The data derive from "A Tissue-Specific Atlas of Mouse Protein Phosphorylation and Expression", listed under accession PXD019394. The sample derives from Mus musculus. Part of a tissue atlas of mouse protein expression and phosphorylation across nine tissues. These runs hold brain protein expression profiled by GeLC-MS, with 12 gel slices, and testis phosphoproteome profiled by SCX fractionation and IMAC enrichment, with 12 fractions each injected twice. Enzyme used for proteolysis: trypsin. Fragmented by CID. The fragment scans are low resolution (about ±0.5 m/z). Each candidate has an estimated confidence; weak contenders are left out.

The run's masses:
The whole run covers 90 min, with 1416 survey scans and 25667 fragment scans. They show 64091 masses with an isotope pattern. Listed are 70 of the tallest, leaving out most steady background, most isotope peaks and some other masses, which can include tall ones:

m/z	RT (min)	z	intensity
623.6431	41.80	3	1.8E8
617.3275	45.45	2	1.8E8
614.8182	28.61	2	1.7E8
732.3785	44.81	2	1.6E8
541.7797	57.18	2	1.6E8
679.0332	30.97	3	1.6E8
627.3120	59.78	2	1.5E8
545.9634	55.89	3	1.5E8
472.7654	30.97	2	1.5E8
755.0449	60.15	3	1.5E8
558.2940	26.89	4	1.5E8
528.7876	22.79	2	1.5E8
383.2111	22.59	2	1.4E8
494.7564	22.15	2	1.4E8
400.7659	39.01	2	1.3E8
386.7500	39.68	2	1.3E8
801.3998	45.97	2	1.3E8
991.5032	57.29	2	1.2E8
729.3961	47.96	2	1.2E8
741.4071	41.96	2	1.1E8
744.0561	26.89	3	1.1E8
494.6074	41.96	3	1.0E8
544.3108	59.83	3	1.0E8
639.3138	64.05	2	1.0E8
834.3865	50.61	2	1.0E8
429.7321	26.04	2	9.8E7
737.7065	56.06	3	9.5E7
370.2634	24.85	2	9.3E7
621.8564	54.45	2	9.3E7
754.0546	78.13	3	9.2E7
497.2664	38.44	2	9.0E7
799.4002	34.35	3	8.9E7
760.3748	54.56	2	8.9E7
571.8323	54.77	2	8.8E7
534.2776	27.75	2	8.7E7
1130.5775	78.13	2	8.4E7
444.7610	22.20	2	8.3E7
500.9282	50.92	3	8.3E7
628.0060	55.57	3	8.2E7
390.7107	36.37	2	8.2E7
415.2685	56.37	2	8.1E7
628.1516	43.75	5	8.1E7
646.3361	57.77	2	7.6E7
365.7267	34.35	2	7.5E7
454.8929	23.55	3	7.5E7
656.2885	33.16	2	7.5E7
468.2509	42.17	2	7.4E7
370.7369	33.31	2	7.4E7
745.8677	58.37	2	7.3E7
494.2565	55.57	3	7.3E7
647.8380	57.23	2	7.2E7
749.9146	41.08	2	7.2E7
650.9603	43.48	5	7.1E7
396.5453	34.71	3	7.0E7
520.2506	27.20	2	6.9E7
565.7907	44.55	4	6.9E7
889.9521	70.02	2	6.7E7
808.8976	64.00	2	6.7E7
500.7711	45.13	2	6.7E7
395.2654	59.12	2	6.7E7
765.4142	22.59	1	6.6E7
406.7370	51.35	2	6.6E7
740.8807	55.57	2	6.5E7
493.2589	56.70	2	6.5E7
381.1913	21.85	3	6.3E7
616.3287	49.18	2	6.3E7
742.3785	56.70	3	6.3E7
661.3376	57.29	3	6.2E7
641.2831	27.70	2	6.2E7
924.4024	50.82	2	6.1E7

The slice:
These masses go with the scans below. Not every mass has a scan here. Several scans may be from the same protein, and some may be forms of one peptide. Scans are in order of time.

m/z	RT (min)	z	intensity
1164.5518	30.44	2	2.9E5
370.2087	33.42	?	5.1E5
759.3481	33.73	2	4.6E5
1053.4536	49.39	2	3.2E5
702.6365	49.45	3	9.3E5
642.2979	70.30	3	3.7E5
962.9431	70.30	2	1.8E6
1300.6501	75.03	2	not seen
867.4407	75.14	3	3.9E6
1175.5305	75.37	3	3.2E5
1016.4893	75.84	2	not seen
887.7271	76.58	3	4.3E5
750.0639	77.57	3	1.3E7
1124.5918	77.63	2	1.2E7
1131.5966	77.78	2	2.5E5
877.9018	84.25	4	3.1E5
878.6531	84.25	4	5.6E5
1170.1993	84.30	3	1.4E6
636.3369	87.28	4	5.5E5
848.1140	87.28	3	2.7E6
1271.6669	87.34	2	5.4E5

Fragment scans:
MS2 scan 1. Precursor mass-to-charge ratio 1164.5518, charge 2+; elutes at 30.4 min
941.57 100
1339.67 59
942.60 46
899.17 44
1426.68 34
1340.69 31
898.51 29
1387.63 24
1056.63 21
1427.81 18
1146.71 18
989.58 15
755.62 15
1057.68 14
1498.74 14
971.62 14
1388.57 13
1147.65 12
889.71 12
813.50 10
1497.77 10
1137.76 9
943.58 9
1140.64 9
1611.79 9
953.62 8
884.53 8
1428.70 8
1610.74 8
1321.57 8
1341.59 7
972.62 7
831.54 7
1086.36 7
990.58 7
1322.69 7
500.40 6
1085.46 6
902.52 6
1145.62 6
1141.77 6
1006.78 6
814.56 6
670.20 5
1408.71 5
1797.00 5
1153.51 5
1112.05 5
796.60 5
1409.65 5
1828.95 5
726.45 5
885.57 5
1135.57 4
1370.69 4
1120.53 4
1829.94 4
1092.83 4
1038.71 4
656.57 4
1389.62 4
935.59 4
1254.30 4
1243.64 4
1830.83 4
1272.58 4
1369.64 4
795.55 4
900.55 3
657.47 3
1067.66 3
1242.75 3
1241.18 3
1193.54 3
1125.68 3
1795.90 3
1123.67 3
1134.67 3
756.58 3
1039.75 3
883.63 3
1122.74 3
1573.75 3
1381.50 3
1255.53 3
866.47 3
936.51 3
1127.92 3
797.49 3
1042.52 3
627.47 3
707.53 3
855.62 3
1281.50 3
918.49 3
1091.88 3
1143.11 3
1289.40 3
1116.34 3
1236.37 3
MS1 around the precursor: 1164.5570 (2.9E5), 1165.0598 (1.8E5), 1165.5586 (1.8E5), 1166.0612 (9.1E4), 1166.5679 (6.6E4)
Peak identities:
  500.40 y5
  656.57 y6
  755.62 y7
  756.58 y7 iso1
  813.50 b9-H2O
  814.56 b9-H2O iso1
  831.54 b9
  866.47 y8-H2O
  889.71 y18-H2O²⁺
  898.51 y18²⁺
  902.52 b10
  941.57 y9
  942.60 y9 iso1
  971.62 b11-H2O
  989.58 b11
  990.58 b11 iso1
  1056.63 y10
  1057.68 y10 iso1
  1242.75 y12
  1272.58 b14
  1339.67 y13
  1340.69 y13 iso1
  1369.64 b15-H2O
  1370.69 b15-NH3
  1387.63 b15
  1388.57 b15 iso1
  1408.71 y14-H2O
  1426.68 y14
  1427.81 y14 iso1
  1497.77 y15
  1573.75 b17
  1795.90 y18
  1828.95 b19
  1829.94 b19 iso1
Candidate: ASSATDGQLASPGEN(deam)GEVRPGQAK
Conf.: 99%

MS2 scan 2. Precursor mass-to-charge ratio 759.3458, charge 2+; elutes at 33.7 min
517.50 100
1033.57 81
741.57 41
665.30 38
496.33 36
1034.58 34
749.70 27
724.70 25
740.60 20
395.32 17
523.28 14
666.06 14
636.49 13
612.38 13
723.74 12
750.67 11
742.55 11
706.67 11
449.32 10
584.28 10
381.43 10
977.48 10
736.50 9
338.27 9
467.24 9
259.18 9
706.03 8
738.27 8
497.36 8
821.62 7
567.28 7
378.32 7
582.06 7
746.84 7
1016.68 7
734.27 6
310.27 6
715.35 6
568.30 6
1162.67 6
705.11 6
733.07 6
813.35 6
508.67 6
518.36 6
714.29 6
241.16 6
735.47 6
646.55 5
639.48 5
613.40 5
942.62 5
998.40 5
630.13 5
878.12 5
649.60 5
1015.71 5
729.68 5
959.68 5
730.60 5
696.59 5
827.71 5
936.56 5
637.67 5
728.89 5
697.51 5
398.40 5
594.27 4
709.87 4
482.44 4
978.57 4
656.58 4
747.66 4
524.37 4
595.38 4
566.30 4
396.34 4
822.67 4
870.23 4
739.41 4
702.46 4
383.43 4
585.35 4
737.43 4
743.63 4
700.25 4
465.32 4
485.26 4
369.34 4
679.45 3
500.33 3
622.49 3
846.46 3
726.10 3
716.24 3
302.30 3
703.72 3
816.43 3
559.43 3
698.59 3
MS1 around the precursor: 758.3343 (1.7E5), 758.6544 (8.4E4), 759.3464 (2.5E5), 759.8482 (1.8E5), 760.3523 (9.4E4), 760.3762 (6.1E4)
Peak identities:
  338.27 y2
  395.32 y3
  396.34 y3 iso1
  467.24 b4-H2O
  485.26 b4
  517.50 y9²⁺
  523.28 y4
  524.37 y4 iso1
  636.49 y5
  637.67 y5 iso1
  936.56 y8
  977.48 b9-H2O
  1033.57 y9
  1034.58 y9 iso1
Candidate: EPEEPN(deam)GQIQGYR
Conf.: 95%

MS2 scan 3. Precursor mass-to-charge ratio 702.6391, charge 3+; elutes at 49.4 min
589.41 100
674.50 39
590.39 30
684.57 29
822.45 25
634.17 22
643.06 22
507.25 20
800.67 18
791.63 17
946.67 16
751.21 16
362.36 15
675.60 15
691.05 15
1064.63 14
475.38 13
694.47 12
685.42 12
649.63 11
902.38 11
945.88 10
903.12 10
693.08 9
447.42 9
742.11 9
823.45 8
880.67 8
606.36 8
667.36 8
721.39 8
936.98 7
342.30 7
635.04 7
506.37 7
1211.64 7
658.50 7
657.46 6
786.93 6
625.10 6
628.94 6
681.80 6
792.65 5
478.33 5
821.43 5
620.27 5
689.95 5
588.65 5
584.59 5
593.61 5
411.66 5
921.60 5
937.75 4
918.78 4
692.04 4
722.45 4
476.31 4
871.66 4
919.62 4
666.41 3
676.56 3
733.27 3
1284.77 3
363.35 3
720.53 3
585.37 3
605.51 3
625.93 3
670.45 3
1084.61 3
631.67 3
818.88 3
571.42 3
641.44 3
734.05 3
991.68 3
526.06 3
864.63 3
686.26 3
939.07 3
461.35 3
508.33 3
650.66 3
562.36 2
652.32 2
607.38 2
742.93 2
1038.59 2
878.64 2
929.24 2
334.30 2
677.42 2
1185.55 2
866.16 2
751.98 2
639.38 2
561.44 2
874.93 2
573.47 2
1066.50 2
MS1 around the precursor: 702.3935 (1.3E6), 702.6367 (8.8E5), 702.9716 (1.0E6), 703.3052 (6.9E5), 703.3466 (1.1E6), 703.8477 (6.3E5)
Peak identities:
  507.25 y4
  508.33 y4 iso1
  606.36 y5
  607.38 y5 iso1
  643.06 b11²⁺
  684.57 b12-H2O²⁺
  721.39 y6
  722.45 y6 iso1
  751.21 b13²⁺
  791.63 b14-H2O²⁺
  800.67 b14²⁺
  822.45 y7
  823.45 y7 iso1
  880.67 b15²⁺
  902.38 y15²⁺
  945.88 y16²⁺
  1185.55 b10
Candidate: TNSPAWHDEFVTDVC(cam)N(deam)GR
Conf.: 90%

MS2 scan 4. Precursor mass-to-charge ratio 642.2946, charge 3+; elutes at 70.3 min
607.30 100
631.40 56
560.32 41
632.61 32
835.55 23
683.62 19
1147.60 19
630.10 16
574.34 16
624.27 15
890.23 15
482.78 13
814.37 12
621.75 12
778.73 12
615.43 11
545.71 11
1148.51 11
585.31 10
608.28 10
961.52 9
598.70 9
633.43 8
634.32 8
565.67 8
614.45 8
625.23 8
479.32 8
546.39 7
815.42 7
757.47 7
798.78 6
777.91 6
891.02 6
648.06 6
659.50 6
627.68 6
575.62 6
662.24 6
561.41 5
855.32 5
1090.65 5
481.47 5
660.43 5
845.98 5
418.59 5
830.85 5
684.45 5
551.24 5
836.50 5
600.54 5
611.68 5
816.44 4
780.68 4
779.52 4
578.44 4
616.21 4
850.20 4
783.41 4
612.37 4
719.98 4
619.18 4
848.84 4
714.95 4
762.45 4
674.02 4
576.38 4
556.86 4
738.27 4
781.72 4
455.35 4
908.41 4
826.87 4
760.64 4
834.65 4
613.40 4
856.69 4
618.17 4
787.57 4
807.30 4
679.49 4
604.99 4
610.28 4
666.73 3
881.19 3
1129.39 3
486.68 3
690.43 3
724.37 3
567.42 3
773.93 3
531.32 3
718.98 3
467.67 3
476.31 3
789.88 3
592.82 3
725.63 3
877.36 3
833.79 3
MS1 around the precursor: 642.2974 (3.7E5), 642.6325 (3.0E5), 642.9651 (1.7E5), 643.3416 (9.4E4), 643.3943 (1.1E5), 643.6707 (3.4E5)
Peak identities:
  479.32 b4
  482.78 y9²⁺
  545.71 b9²⁺
  560.32 y5
  561.41 y5 iso1
  574.34 b10²⁺
  614.45 y6-NH3
  631.40 y6
  683.62 b12²⁺
  757.47 b6
  814.37 b7
  815.42 b7 iso1
  835.55 y8
  836.50 y8 iso1
  890.23 b16²⁺
  961.52 b8
  1147.60 b10
  1148.51 b10 iso1
Candidate: M(ox)FAIYDGFEGFAN(deam)GQIK
Conf.: 90%
Could also be: M(ox)FAIYDGFEGFANGQ(deam)IK - 10%
The site of the modification is ambiguous.

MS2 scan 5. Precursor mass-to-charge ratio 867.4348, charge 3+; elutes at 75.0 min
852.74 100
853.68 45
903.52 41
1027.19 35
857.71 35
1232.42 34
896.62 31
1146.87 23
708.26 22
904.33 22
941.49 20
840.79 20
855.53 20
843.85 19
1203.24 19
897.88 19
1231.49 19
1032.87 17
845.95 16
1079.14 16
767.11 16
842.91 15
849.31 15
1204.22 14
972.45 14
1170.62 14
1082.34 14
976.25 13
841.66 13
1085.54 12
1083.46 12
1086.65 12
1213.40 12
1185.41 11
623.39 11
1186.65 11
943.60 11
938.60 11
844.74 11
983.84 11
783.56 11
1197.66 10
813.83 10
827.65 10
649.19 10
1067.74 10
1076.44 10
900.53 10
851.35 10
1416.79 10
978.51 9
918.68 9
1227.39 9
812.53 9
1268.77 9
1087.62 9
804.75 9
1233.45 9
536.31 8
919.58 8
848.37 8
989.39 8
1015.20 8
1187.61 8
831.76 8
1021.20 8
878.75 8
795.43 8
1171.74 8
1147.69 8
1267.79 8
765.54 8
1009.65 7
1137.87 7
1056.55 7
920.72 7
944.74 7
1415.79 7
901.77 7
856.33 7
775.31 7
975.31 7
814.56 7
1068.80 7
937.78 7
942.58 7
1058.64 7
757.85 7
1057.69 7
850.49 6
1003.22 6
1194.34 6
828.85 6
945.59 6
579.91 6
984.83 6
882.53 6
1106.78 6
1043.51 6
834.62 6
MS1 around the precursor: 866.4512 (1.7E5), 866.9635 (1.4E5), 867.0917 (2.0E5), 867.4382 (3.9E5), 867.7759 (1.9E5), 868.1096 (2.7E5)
Peak identities:
  623.39 y5
  765.54 b8-H2O
  783.56 b8
  804.75 y14²⁺
  852.74 y15²⁺
  896.62 b9
  972.45 y8
  1185.41 y10
  1415.79 b14
Candidate: VLLSAIEGIPGSDYVNAN(deam)YIDGYR
Conf.: 85%
Could also be: VLLSAIEGIPGSDYVN(deam)ANYIDGYR - 5%
The site of the modification is ambiguous.

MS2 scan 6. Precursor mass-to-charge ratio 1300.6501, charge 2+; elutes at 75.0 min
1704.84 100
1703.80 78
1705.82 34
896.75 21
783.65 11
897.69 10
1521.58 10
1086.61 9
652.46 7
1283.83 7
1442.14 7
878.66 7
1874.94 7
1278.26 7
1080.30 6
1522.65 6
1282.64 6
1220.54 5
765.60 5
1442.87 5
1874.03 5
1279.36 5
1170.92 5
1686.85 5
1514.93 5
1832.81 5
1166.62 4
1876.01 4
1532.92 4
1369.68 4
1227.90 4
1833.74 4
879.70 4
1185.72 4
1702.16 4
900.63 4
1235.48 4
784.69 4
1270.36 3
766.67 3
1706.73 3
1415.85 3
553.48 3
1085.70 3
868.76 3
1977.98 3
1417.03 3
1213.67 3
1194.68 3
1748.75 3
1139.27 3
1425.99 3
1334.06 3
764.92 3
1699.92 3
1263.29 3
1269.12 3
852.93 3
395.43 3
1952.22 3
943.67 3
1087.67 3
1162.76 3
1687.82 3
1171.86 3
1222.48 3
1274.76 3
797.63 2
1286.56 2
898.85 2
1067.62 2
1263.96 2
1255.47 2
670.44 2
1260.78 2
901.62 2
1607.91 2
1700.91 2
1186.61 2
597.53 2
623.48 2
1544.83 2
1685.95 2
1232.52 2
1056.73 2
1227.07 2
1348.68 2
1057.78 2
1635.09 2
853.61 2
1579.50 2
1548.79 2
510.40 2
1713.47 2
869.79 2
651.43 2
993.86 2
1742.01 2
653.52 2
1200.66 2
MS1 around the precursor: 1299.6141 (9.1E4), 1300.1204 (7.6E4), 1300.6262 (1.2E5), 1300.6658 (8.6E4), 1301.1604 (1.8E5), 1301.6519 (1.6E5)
The same neutral mass as scan 5, at another charge and at about the same time. A modification may sit on another residue here, which would move the fragments between the two sites. Recurring here: that scan's b8, b9, b14, y5 and y10.
Peak identities:
  510.40 y4
  597.53 b6
  623.48 y5
  765.60 b8-H2O
  766.67 b8-H2O iso1
  783.65 b8
  784.69 b8 iso1
  878.66 b9-H2O
  879.70 b9-H2O iso1
  896.75 b9
  897.69 b9 iso1
  1086.61 y9
  1087.67 y9 iso1
  1185.72 y10
  1186.61 y10 iso1
  1194.68 y22²⁺
  1348.68 y11
  1415.85 b14
  1417.03 b14 iso1
  1514.93 b15
  1686.85 y15-H2O
  1704.84 y15
  1705.82 y15 iso1
  1874.94 y17
  1876.01 y17 iso1
Candidate: VLLSAIEGIPGSDYVN(deam)ANYIDGYR
Conf.: 50%
Could also be: VLLSAIEGIPGSDYVNAN(deam)YIDGYR - 45%
The site of the modification is ambiguous.

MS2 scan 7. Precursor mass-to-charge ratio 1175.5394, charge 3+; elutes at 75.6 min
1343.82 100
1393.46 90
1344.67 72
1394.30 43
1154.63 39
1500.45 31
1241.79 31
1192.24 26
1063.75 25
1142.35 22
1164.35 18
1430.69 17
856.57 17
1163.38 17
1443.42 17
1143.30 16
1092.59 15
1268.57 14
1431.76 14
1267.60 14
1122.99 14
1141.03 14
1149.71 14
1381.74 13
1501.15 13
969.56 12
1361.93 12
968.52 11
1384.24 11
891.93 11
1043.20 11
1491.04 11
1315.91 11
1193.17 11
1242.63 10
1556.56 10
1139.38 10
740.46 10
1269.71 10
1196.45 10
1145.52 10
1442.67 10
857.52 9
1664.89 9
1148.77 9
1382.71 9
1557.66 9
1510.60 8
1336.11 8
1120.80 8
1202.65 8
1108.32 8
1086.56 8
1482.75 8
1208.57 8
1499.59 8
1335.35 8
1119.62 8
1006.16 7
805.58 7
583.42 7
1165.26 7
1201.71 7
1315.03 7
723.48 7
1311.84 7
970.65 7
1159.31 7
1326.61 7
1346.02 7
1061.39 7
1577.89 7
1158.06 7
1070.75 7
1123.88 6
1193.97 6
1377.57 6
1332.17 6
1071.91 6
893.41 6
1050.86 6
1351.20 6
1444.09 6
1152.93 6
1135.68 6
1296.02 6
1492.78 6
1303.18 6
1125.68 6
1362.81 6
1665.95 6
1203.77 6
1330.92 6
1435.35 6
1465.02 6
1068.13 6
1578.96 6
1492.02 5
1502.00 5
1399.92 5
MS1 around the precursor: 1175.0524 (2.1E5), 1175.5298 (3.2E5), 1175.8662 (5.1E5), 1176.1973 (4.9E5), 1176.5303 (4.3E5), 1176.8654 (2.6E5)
Peak identities:
  583.42 y5
  740.46 b6
  856.57 y8
  857.52 y8 iso1
  969.56 y9
  970.65 y9 iso1
  1006.16 y18²⁺
  1063.75 y19²⁺
  1070.75 y10
  1154.63 y21-H2O²⁺
  1163.38 y21²⁺
  1192.24 y22²⁺
  1201.71 y11
  1241.79 y23²⁺
  1268.57 b12-H2O
  1269.71 b12-H2O iso1
  1315.03 y24²⁺
  1343.82 y25²⁺
  1381.74 b13-H2O
  1393.46 y26²⁺
  1442.67 y27²⁺
  1499.59 y28²⁺
  1556.56 y29²⁺
Candidate: YSYLNVVGM(ox)VGSIDNDFC(cam)GTDMTIGTDSALHR
Conf.: 90%

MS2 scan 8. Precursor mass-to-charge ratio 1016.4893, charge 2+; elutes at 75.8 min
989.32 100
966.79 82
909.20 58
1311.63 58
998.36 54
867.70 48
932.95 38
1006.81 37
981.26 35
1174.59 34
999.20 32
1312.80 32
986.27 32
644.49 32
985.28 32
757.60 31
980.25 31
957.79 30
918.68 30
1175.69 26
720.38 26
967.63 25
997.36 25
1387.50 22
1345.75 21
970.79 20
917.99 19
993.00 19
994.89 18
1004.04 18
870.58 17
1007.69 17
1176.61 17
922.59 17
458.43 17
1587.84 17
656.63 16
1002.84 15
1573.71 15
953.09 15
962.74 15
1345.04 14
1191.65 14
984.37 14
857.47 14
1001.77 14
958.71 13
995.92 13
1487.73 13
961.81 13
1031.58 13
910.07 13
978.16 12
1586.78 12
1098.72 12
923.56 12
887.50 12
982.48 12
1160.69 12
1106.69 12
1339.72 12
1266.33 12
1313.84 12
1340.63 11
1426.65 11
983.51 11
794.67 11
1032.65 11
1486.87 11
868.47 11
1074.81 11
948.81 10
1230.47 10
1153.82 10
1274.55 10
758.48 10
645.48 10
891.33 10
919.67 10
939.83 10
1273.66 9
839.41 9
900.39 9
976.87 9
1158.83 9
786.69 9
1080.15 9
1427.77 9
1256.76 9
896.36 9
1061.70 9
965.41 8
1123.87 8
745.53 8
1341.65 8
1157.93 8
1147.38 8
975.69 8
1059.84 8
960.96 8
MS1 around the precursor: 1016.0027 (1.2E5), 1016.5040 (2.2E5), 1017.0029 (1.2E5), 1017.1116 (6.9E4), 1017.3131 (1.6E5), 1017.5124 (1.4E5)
Peak identities:
  458.43 y4
  644.49 y5
  645.48 y5 iso1
  656.63 y11²⁺
  720.38 b6
  757.60 y6
  758.48 y6 iso1
  839.41 b7-H2O
  857.47 b7
  867.70 y14²⁺
  870.58 y7
  957.79 y8
  958.71 y8 iso1
  966.79 y16²⁺
  1006.81 prec-H2O²⁺
  1174.59 y10
  1175.69 y10 iso1
  1274.55 b11
  1311.63 y11
  1312.80 y11 iso1
  1387.50 b12
  1426.65 y12
  1427.77 y12 iso1
  1573.71 b13
  1586.78 y13
Candidate: VPTFC(cam)DHC(cam)GSLLWGLLR with an M+1 precursor
Conf.: 90%

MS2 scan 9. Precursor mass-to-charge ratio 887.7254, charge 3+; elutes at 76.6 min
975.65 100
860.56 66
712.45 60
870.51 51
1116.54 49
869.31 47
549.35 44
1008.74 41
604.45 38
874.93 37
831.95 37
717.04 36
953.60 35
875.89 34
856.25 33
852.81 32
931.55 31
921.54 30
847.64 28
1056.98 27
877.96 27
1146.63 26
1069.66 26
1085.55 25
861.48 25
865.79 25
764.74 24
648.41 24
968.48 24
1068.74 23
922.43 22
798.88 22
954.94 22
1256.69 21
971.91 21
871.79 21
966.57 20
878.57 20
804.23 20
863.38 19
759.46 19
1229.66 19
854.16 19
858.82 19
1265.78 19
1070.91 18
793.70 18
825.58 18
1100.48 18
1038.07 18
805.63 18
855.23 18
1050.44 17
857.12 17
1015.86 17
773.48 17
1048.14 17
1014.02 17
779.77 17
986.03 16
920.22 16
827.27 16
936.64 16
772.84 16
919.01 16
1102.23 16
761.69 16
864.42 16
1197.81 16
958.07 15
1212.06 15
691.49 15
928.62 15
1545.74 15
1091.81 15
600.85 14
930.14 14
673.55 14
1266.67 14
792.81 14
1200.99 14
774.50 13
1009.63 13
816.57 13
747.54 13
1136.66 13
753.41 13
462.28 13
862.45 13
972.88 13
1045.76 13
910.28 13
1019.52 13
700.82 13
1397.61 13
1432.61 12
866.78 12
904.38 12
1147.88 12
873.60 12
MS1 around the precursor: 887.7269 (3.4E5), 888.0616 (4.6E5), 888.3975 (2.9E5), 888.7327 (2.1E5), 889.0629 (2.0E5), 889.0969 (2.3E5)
Peak identities:
  462.28 y4
  549.35 y5
  712.45 y6
  717.04 b12²⁺
  773.48 b13²⁺
  825.58 y7
  847.64 y14²⁺
  919.01 b15²⁺
  953.60 y8
  968.48 b8
  975.65 b16²⁺
  986.03 y16²⁺
  1056.98 b17²⁺
  1116.54 y9
  1229.66 y10 or b20²⁺
  1432.61 b12
  1545.74 b13
Candidate: NESC(pam)SVNYTTDFIYQLYSEEGK
Conf.: 65%

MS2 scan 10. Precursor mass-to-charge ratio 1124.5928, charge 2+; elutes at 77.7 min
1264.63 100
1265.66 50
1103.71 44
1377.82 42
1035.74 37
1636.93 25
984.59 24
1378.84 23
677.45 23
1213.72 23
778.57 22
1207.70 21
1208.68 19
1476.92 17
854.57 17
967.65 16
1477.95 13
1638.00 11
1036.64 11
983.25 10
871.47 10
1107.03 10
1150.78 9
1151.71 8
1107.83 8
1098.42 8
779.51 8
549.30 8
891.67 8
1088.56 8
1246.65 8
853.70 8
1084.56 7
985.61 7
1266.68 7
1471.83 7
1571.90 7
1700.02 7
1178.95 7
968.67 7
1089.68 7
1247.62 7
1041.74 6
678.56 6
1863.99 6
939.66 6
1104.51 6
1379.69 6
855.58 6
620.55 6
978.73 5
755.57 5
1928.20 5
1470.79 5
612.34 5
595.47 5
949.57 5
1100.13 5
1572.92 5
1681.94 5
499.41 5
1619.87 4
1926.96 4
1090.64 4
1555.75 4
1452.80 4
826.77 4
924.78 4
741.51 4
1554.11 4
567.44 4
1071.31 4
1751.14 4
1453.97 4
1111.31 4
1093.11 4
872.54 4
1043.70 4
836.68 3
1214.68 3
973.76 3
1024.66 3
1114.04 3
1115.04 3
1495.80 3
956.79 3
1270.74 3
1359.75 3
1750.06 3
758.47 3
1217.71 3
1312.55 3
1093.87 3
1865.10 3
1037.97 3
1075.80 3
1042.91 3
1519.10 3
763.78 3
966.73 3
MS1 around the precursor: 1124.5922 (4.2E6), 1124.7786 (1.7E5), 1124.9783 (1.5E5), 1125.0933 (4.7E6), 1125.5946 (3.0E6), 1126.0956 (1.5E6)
Peak identities:
  499.41 b5
  549.30 y4
  595.47 b6-NH3
  612.34 b6
  620.55 y5
  677.45 y6
  678.56 y6 iso1
  755.57 b7-NH3
  778.57 y7
  779.51 y7 iso1
  853.70 b8-H2O
  854.57 b8-NH3
  855.58 b8-NH3 iso1
  871.47 b8
  872.54 b8 iso1
  891.67 y8
  956.79 a9
  966.73 b9-H2O
  967.65 b9-NH3
  968.67 b9-NH3 iso1
  978.73 y9
  983.25 y19²⁺
  984.59 b9
  985.61 b9 iso1
  1024.66 b10-NH3
  1035.74 y10
  1036.64 y10 iso1
  1041.74 b10
  1042.91 b10 iso1
  1098.42 b11
  1150.78 y11
  1151.71 y11 iso1
  1207.70 y12
  1208.68 y12 iso1
  1213.72 b12
  1214.68 b12 iso1
  1246.65 y13-H2O
  1264.63 y13
  1265.66 y13 iso1
  1270.74 b13
  1359.75 y14-H2O
  1377.82 y14
  1378.84 y14 iso1
  1452.80 b15-H2O
  1470.79 b15
  1476.92 y15
  1477.95 y15 iso1
  1571.90 b16
  1572.92 b16 iso1
  1619.87 y16-NH3
  1636.93 y16
  1638.00 y16 iso1
  1681.94 b18-H2O
  1700.02 b18
  1750.06 y17
  1751.14 y17 iso1
  1863.99 y18
  1865.10 y18 iso1
  1926.96 b20
Candidate: LGITNLC(cam)VIGGDGSLTGANLFR
Conf.: 99%

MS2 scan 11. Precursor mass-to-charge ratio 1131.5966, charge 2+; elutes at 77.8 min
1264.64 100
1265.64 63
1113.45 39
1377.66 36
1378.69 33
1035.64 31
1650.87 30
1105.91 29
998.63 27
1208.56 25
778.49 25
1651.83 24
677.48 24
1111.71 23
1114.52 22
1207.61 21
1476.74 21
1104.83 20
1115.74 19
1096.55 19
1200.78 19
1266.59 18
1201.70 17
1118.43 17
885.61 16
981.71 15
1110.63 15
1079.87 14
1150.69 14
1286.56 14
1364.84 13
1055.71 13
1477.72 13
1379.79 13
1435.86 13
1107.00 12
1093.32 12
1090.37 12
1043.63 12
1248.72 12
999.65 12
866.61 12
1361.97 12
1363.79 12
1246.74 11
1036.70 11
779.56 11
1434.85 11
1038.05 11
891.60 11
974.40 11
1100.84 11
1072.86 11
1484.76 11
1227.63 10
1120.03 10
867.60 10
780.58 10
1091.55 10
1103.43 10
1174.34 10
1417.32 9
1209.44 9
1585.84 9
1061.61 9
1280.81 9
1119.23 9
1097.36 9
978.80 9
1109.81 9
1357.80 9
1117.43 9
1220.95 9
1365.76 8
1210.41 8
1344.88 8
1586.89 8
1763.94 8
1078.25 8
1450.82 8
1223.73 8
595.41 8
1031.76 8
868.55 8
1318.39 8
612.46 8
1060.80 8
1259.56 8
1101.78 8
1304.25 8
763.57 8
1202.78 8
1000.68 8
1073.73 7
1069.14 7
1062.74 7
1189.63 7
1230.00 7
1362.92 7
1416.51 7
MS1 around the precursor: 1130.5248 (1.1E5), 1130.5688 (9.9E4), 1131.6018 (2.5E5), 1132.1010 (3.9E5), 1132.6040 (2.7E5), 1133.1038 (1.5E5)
Compared with scan 10, this peptide measures about 14.01 Da heavier. Shared peaks include scan 10's y7, y8, y10, y11, y12, y13, y14 and y15. Moved by the same mass: that scan's b8 to 885.61, b9 to 998.63, b10 to 1055.71, b12 to 1227.63, b15 to 1484.76.
Peak identities:
  595.41 b6-NH3
  612.46 b6
  677.48 y6
  778.49 y7
  779.56 y7 iso1
  885.61 b8
  891.60 y8
  998.63 b9
  999.65 b9 iso1
  1035.64 y10
  1036.70 y10 iso1
  1055.71 b10
  1150.69 y11
  1189.63 y12-H2O
  1207.61 y12
  1227.63 b12
  1264.64 y13
  1265.64 y13 iso1
  1377.66 y14
  1378.69 y14 iso1
  1476.74 y15
  1477.72 y15 iso1
  1484.76 b15
  1585.84 b16
  1586.89 b16 iso1
  1650.87 y16
  1651.83 y16 iso1
  1763.94 y17
Candidate: LGITNLC(pam)VIGGDGSLTGANLFR
Conf.: 90%

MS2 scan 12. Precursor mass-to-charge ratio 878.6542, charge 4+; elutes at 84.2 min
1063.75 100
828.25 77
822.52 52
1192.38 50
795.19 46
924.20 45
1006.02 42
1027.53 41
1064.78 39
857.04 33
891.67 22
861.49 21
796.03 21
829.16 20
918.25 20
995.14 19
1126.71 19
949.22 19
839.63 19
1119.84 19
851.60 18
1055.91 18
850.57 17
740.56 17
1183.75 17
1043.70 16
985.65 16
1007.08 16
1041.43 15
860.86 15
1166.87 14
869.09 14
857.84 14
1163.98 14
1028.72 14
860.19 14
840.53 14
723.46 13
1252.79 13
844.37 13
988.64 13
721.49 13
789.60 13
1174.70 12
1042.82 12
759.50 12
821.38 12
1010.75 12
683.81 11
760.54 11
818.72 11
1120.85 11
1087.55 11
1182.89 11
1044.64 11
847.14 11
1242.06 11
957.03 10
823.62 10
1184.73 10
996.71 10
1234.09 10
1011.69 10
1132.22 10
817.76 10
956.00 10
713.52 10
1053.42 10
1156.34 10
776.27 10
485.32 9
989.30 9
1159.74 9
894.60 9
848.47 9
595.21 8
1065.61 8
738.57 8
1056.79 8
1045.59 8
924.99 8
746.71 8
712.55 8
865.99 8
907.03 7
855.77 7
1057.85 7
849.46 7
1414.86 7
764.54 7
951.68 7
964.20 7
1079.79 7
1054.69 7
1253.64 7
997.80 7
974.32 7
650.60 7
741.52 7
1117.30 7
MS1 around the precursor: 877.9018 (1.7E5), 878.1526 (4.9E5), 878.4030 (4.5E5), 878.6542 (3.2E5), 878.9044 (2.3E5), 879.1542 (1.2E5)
Peak identities:
  712.55 a6
  723.46 b6-NH3
  740.56 b6
  741.52 b6 iso1
  795.19 y22³⁺
  822.52 b7-NH3 or y23-H2O³⁺
  828.25 y23³⁺
  839.63 b7
  855.77 b16-H2O²⁺
  891.67 y16²⁺
  924.20 y26³⁺
  949.22 y17²⁺
  951.68 y9-H2O
  1006.02 y18²⁺
  1027.53 b9
  1028.72 b9 iso1
  1054.69 y19-H2O²⁺
  1063.75 y19²⁺
  1126.71 b10
  1163.98 y21²⁺
  1192.38 y22²⁺
  1252.79 b12-H2O
Candidate: YSYLNVVGMVGSIDNDFC(cam)GTDMTIGTDSALHR with an M+3 precursor
Conf.: 60%
Could also be: YSYLNVVGMVGSIDN(deam)DFC(cam)GTDMTIGTDSALHR with an M+2 precursor - 30%
A deamidated peptide is hard to tell from a heavier isotope of the unmodified one.

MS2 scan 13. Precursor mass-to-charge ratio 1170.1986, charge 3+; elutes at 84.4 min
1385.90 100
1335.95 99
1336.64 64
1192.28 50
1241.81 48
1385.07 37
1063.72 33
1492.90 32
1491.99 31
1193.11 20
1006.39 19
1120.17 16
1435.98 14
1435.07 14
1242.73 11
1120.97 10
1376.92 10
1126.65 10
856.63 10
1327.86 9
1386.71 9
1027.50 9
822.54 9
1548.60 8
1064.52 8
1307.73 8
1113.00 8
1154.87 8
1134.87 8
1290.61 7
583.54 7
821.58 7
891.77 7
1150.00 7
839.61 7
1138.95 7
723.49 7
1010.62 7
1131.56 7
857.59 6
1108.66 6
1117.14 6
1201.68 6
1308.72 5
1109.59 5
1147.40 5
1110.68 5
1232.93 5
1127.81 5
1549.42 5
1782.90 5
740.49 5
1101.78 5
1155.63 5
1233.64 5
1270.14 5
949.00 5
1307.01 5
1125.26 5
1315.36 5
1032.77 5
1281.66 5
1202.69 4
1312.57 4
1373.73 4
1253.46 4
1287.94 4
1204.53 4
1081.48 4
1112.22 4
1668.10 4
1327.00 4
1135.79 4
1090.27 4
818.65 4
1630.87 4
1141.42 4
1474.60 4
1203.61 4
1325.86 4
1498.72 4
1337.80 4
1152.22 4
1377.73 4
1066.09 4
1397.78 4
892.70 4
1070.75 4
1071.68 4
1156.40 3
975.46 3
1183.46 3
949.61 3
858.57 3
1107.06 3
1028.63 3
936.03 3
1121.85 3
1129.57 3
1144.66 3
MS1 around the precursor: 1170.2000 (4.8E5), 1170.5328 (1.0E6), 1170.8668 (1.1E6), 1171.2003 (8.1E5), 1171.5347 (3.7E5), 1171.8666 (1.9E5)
Against scan 7, this peptide measures about 16.02 Da lighter. The peaks in common include that scan's y5, y8, y10, y11, y18²⁺, y19²⁺, y22²⁺ and y23²⁺. Shifted by that mass, divided by the ion's charge: that scan's y25²⁺ to 1335.95, y26²⁺ to 1385.07, y27²⁺ to 1435.07, y28²⁺ to 1491.99, y29²⁺ to 1548.60.
Peak identities:
  583.54 y5
  740.49 b6
  856.63 y8
  857.59 y8 iso1
  949.00 y17²⁺
  1006.39 y18²⁺
  1027.50 b9
  1028.63 b9 iso1
  1063.72 y19²⁺
  1070.75 y10
  1108.66 b10-H2O
  1120.17 y20²⁺
  1126.65 b10
  1127.81 b10 iso1
  1192.28 y22²⁺
  1201.68 y11
  1202.69 y11 iso1
  1241.81 y23²⁺
  1335.95 y25²⁺
  1385.07 y26²⁺
  1435.07 y27²⁺
  1491.99 y28²⁺
  1548.60 y29²⁺
Candidate: YSYLNVVGMVGSIDNDFC(cam)GTDMTIGTDSALHR
Conf.: 99%

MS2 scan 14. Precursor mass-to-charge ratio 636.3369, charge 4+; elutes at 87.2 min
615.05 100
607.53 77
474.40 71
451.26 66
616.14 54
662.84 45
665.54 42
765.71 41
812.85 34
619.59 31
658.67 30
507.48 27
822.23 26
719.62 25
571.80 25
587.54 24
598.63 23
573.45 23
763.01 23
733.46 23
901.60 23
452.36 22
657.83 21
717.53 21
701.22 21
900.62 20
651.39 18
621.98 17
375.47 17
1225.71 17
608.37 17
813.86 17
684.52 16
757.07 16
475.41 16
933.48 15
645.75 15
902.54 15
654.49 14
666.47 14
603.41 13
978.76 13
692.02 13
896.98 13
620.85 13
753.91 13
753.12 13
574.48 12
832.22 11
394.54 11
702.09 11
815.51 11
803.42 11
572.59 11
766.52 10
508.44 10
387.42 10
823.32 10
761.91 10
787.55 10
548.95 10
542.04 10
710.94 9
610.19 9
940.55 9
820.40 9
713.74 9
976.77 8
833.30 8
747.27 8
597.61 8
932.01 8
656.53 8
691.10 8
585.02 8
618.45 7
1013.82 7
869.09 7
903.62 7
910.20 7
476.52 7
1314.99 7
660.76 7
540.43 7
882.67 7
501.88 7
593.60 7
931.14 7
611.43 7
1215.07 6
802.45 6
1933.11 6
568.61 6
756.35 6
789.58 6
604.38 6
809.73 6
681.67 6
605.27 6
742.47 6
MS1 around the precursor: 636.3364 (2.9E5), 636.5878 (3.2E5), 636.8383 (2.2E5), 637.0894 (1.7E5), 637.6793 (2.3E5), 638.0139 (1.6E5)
Peak identities:
  375.47 y3
  474.40 y4
  475.41 y4 iso1
  501.88 y9²⁺
  573.45 y5
  574.48 y5 iso1
  598.63 b12-H2O²⁺
  603.41 b6
  604.38 b6 iso1
  607.53 b12²⁺
  615.05 y11²⁺
  656.53 y12-H2O²⁺
  657.83 b13²⁺
  665.54 y12²⁺
  692.02 y13-H2O²⁺
  701.22 y13²⁺
  733.46 y6
  765.71 y14²⁺
  787.55 b8
  812.85 b16-H2O²⁺ or y15-H2O²⁺
  822.23 y15²⁺
  882.67 b9-H2O
  900.62 b9
  901.60 y8
  902.54 y8 iso1
  976.77 b19-H2O²⁺
  1013.82 b10
  1314.99 b13
Candidate: M(ox)GVEAVIALLEATPETPAC(cam)VVSLR
Conf.: 99%

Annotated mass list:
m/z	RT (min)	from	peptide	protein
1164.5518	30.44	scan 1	ASSATDGQLASPGEN(deam)GEVRPGQAK	Prkce
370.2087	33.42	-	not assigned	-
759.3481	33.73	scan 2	EPEEPN(deam)GQIQGYR	Ptprd
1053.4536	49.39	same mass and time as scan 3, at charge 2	TNSPAWHDEFVTDVC(cam)N(deam)GR	Prkce
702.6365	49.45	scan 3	TNSPAWHDEFVTDVC(cam)N(deam)GR	Prkce
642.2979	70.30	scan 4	M(ox)FAIYDGFEGFAN(deam)GQIK (site uncertain)	Pfkp
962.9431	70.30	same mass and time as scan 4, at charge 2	M(ox)FAIYDGFEGFAN(deam)GQIK (site uncertain)	Pfkp
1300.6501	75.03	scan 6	VLLSAIEGIPGSDYVN(deam)ANYIDGYR (site uncertain)	Ptprd
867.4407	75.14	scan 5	VLLSAIEGIPGSDYVNAN(deam)YIDGYR (site uncertain)	Ptprd
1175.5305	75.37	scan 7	YSYLNVVGM(ox)VGSIDNDFC(cam)GTDMTIGTDSALHR	Pfkp
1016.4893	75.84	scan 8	VPTFC(cam)DHC(cam)GSLLWGLLR with an M+1 precursor	Prkce
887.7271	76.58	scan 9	NESC(pam)SVNYTTDFIYQLYSEEGK (uncertain)	Pfkp, if the peptide is right
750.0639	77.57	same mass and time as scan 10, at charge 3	LGITNLC(cam)VIGGDGSLTGANLFR	Pfkp
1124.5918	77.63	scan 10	LGITNLC(cam)VIGGDGSLTGANLFR	Pfkp
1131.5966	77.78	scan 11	LGITNLC(pam)VIGGDGSLTGANLFR	Pfkp
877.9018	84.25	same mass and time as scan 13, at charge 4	YSYLNVVGMVGSIDNDFC(cam)GTDMTIGTDSALHR	Pfkp
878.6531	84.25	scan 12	YSYLNVVGMVGSIDNDFC(cam)GTDMTIGTDSALHR with an M+3 precursor (uncertain)	Pfkp
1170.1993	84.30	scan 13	YSYLNVVGMVGSIDNDFC(cam)GTDMTIGTDSALHR	Pfkp
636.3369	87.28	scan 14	M(ox)GVEAVIALLEATPETPAC(cam)VVSLR	Pfkp
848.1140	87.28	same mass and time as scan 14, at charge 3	M(ox)GVEAVIALLEATPETPAC(cam)VVSLR	Pfkp
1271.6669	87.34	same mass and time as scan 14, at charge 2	M(ox)GVEAVIALLEATPETPAC(cam)VVSLR	Pfkp

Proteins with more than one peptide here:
- Scans 1, 3 and 8: 3 peptides of Protein kinase C epsilon type (Prkce, P16054). These scans cover residues 60-77, 252-268 and 378-401 of its 737 residues.
- Scans 2, 5 and 6: 2 peptides of Receptor-type tyrosine-protein phosphatase delta (Ptprd, Q64487). These scans cover residues 440-452 and 1397-1420 of its 1912 residues.
- Scans 4, 7, 10, 11, 12, 13 and 14: 4 peptides of ATP-dependent 6-phosphofructokinase, platelet type (Pfkp, Q9WUA3). These scans cover residues 116-137, 161-192, 324-347 and 442-458 of its 784 residues. Scan 9 may belong here too.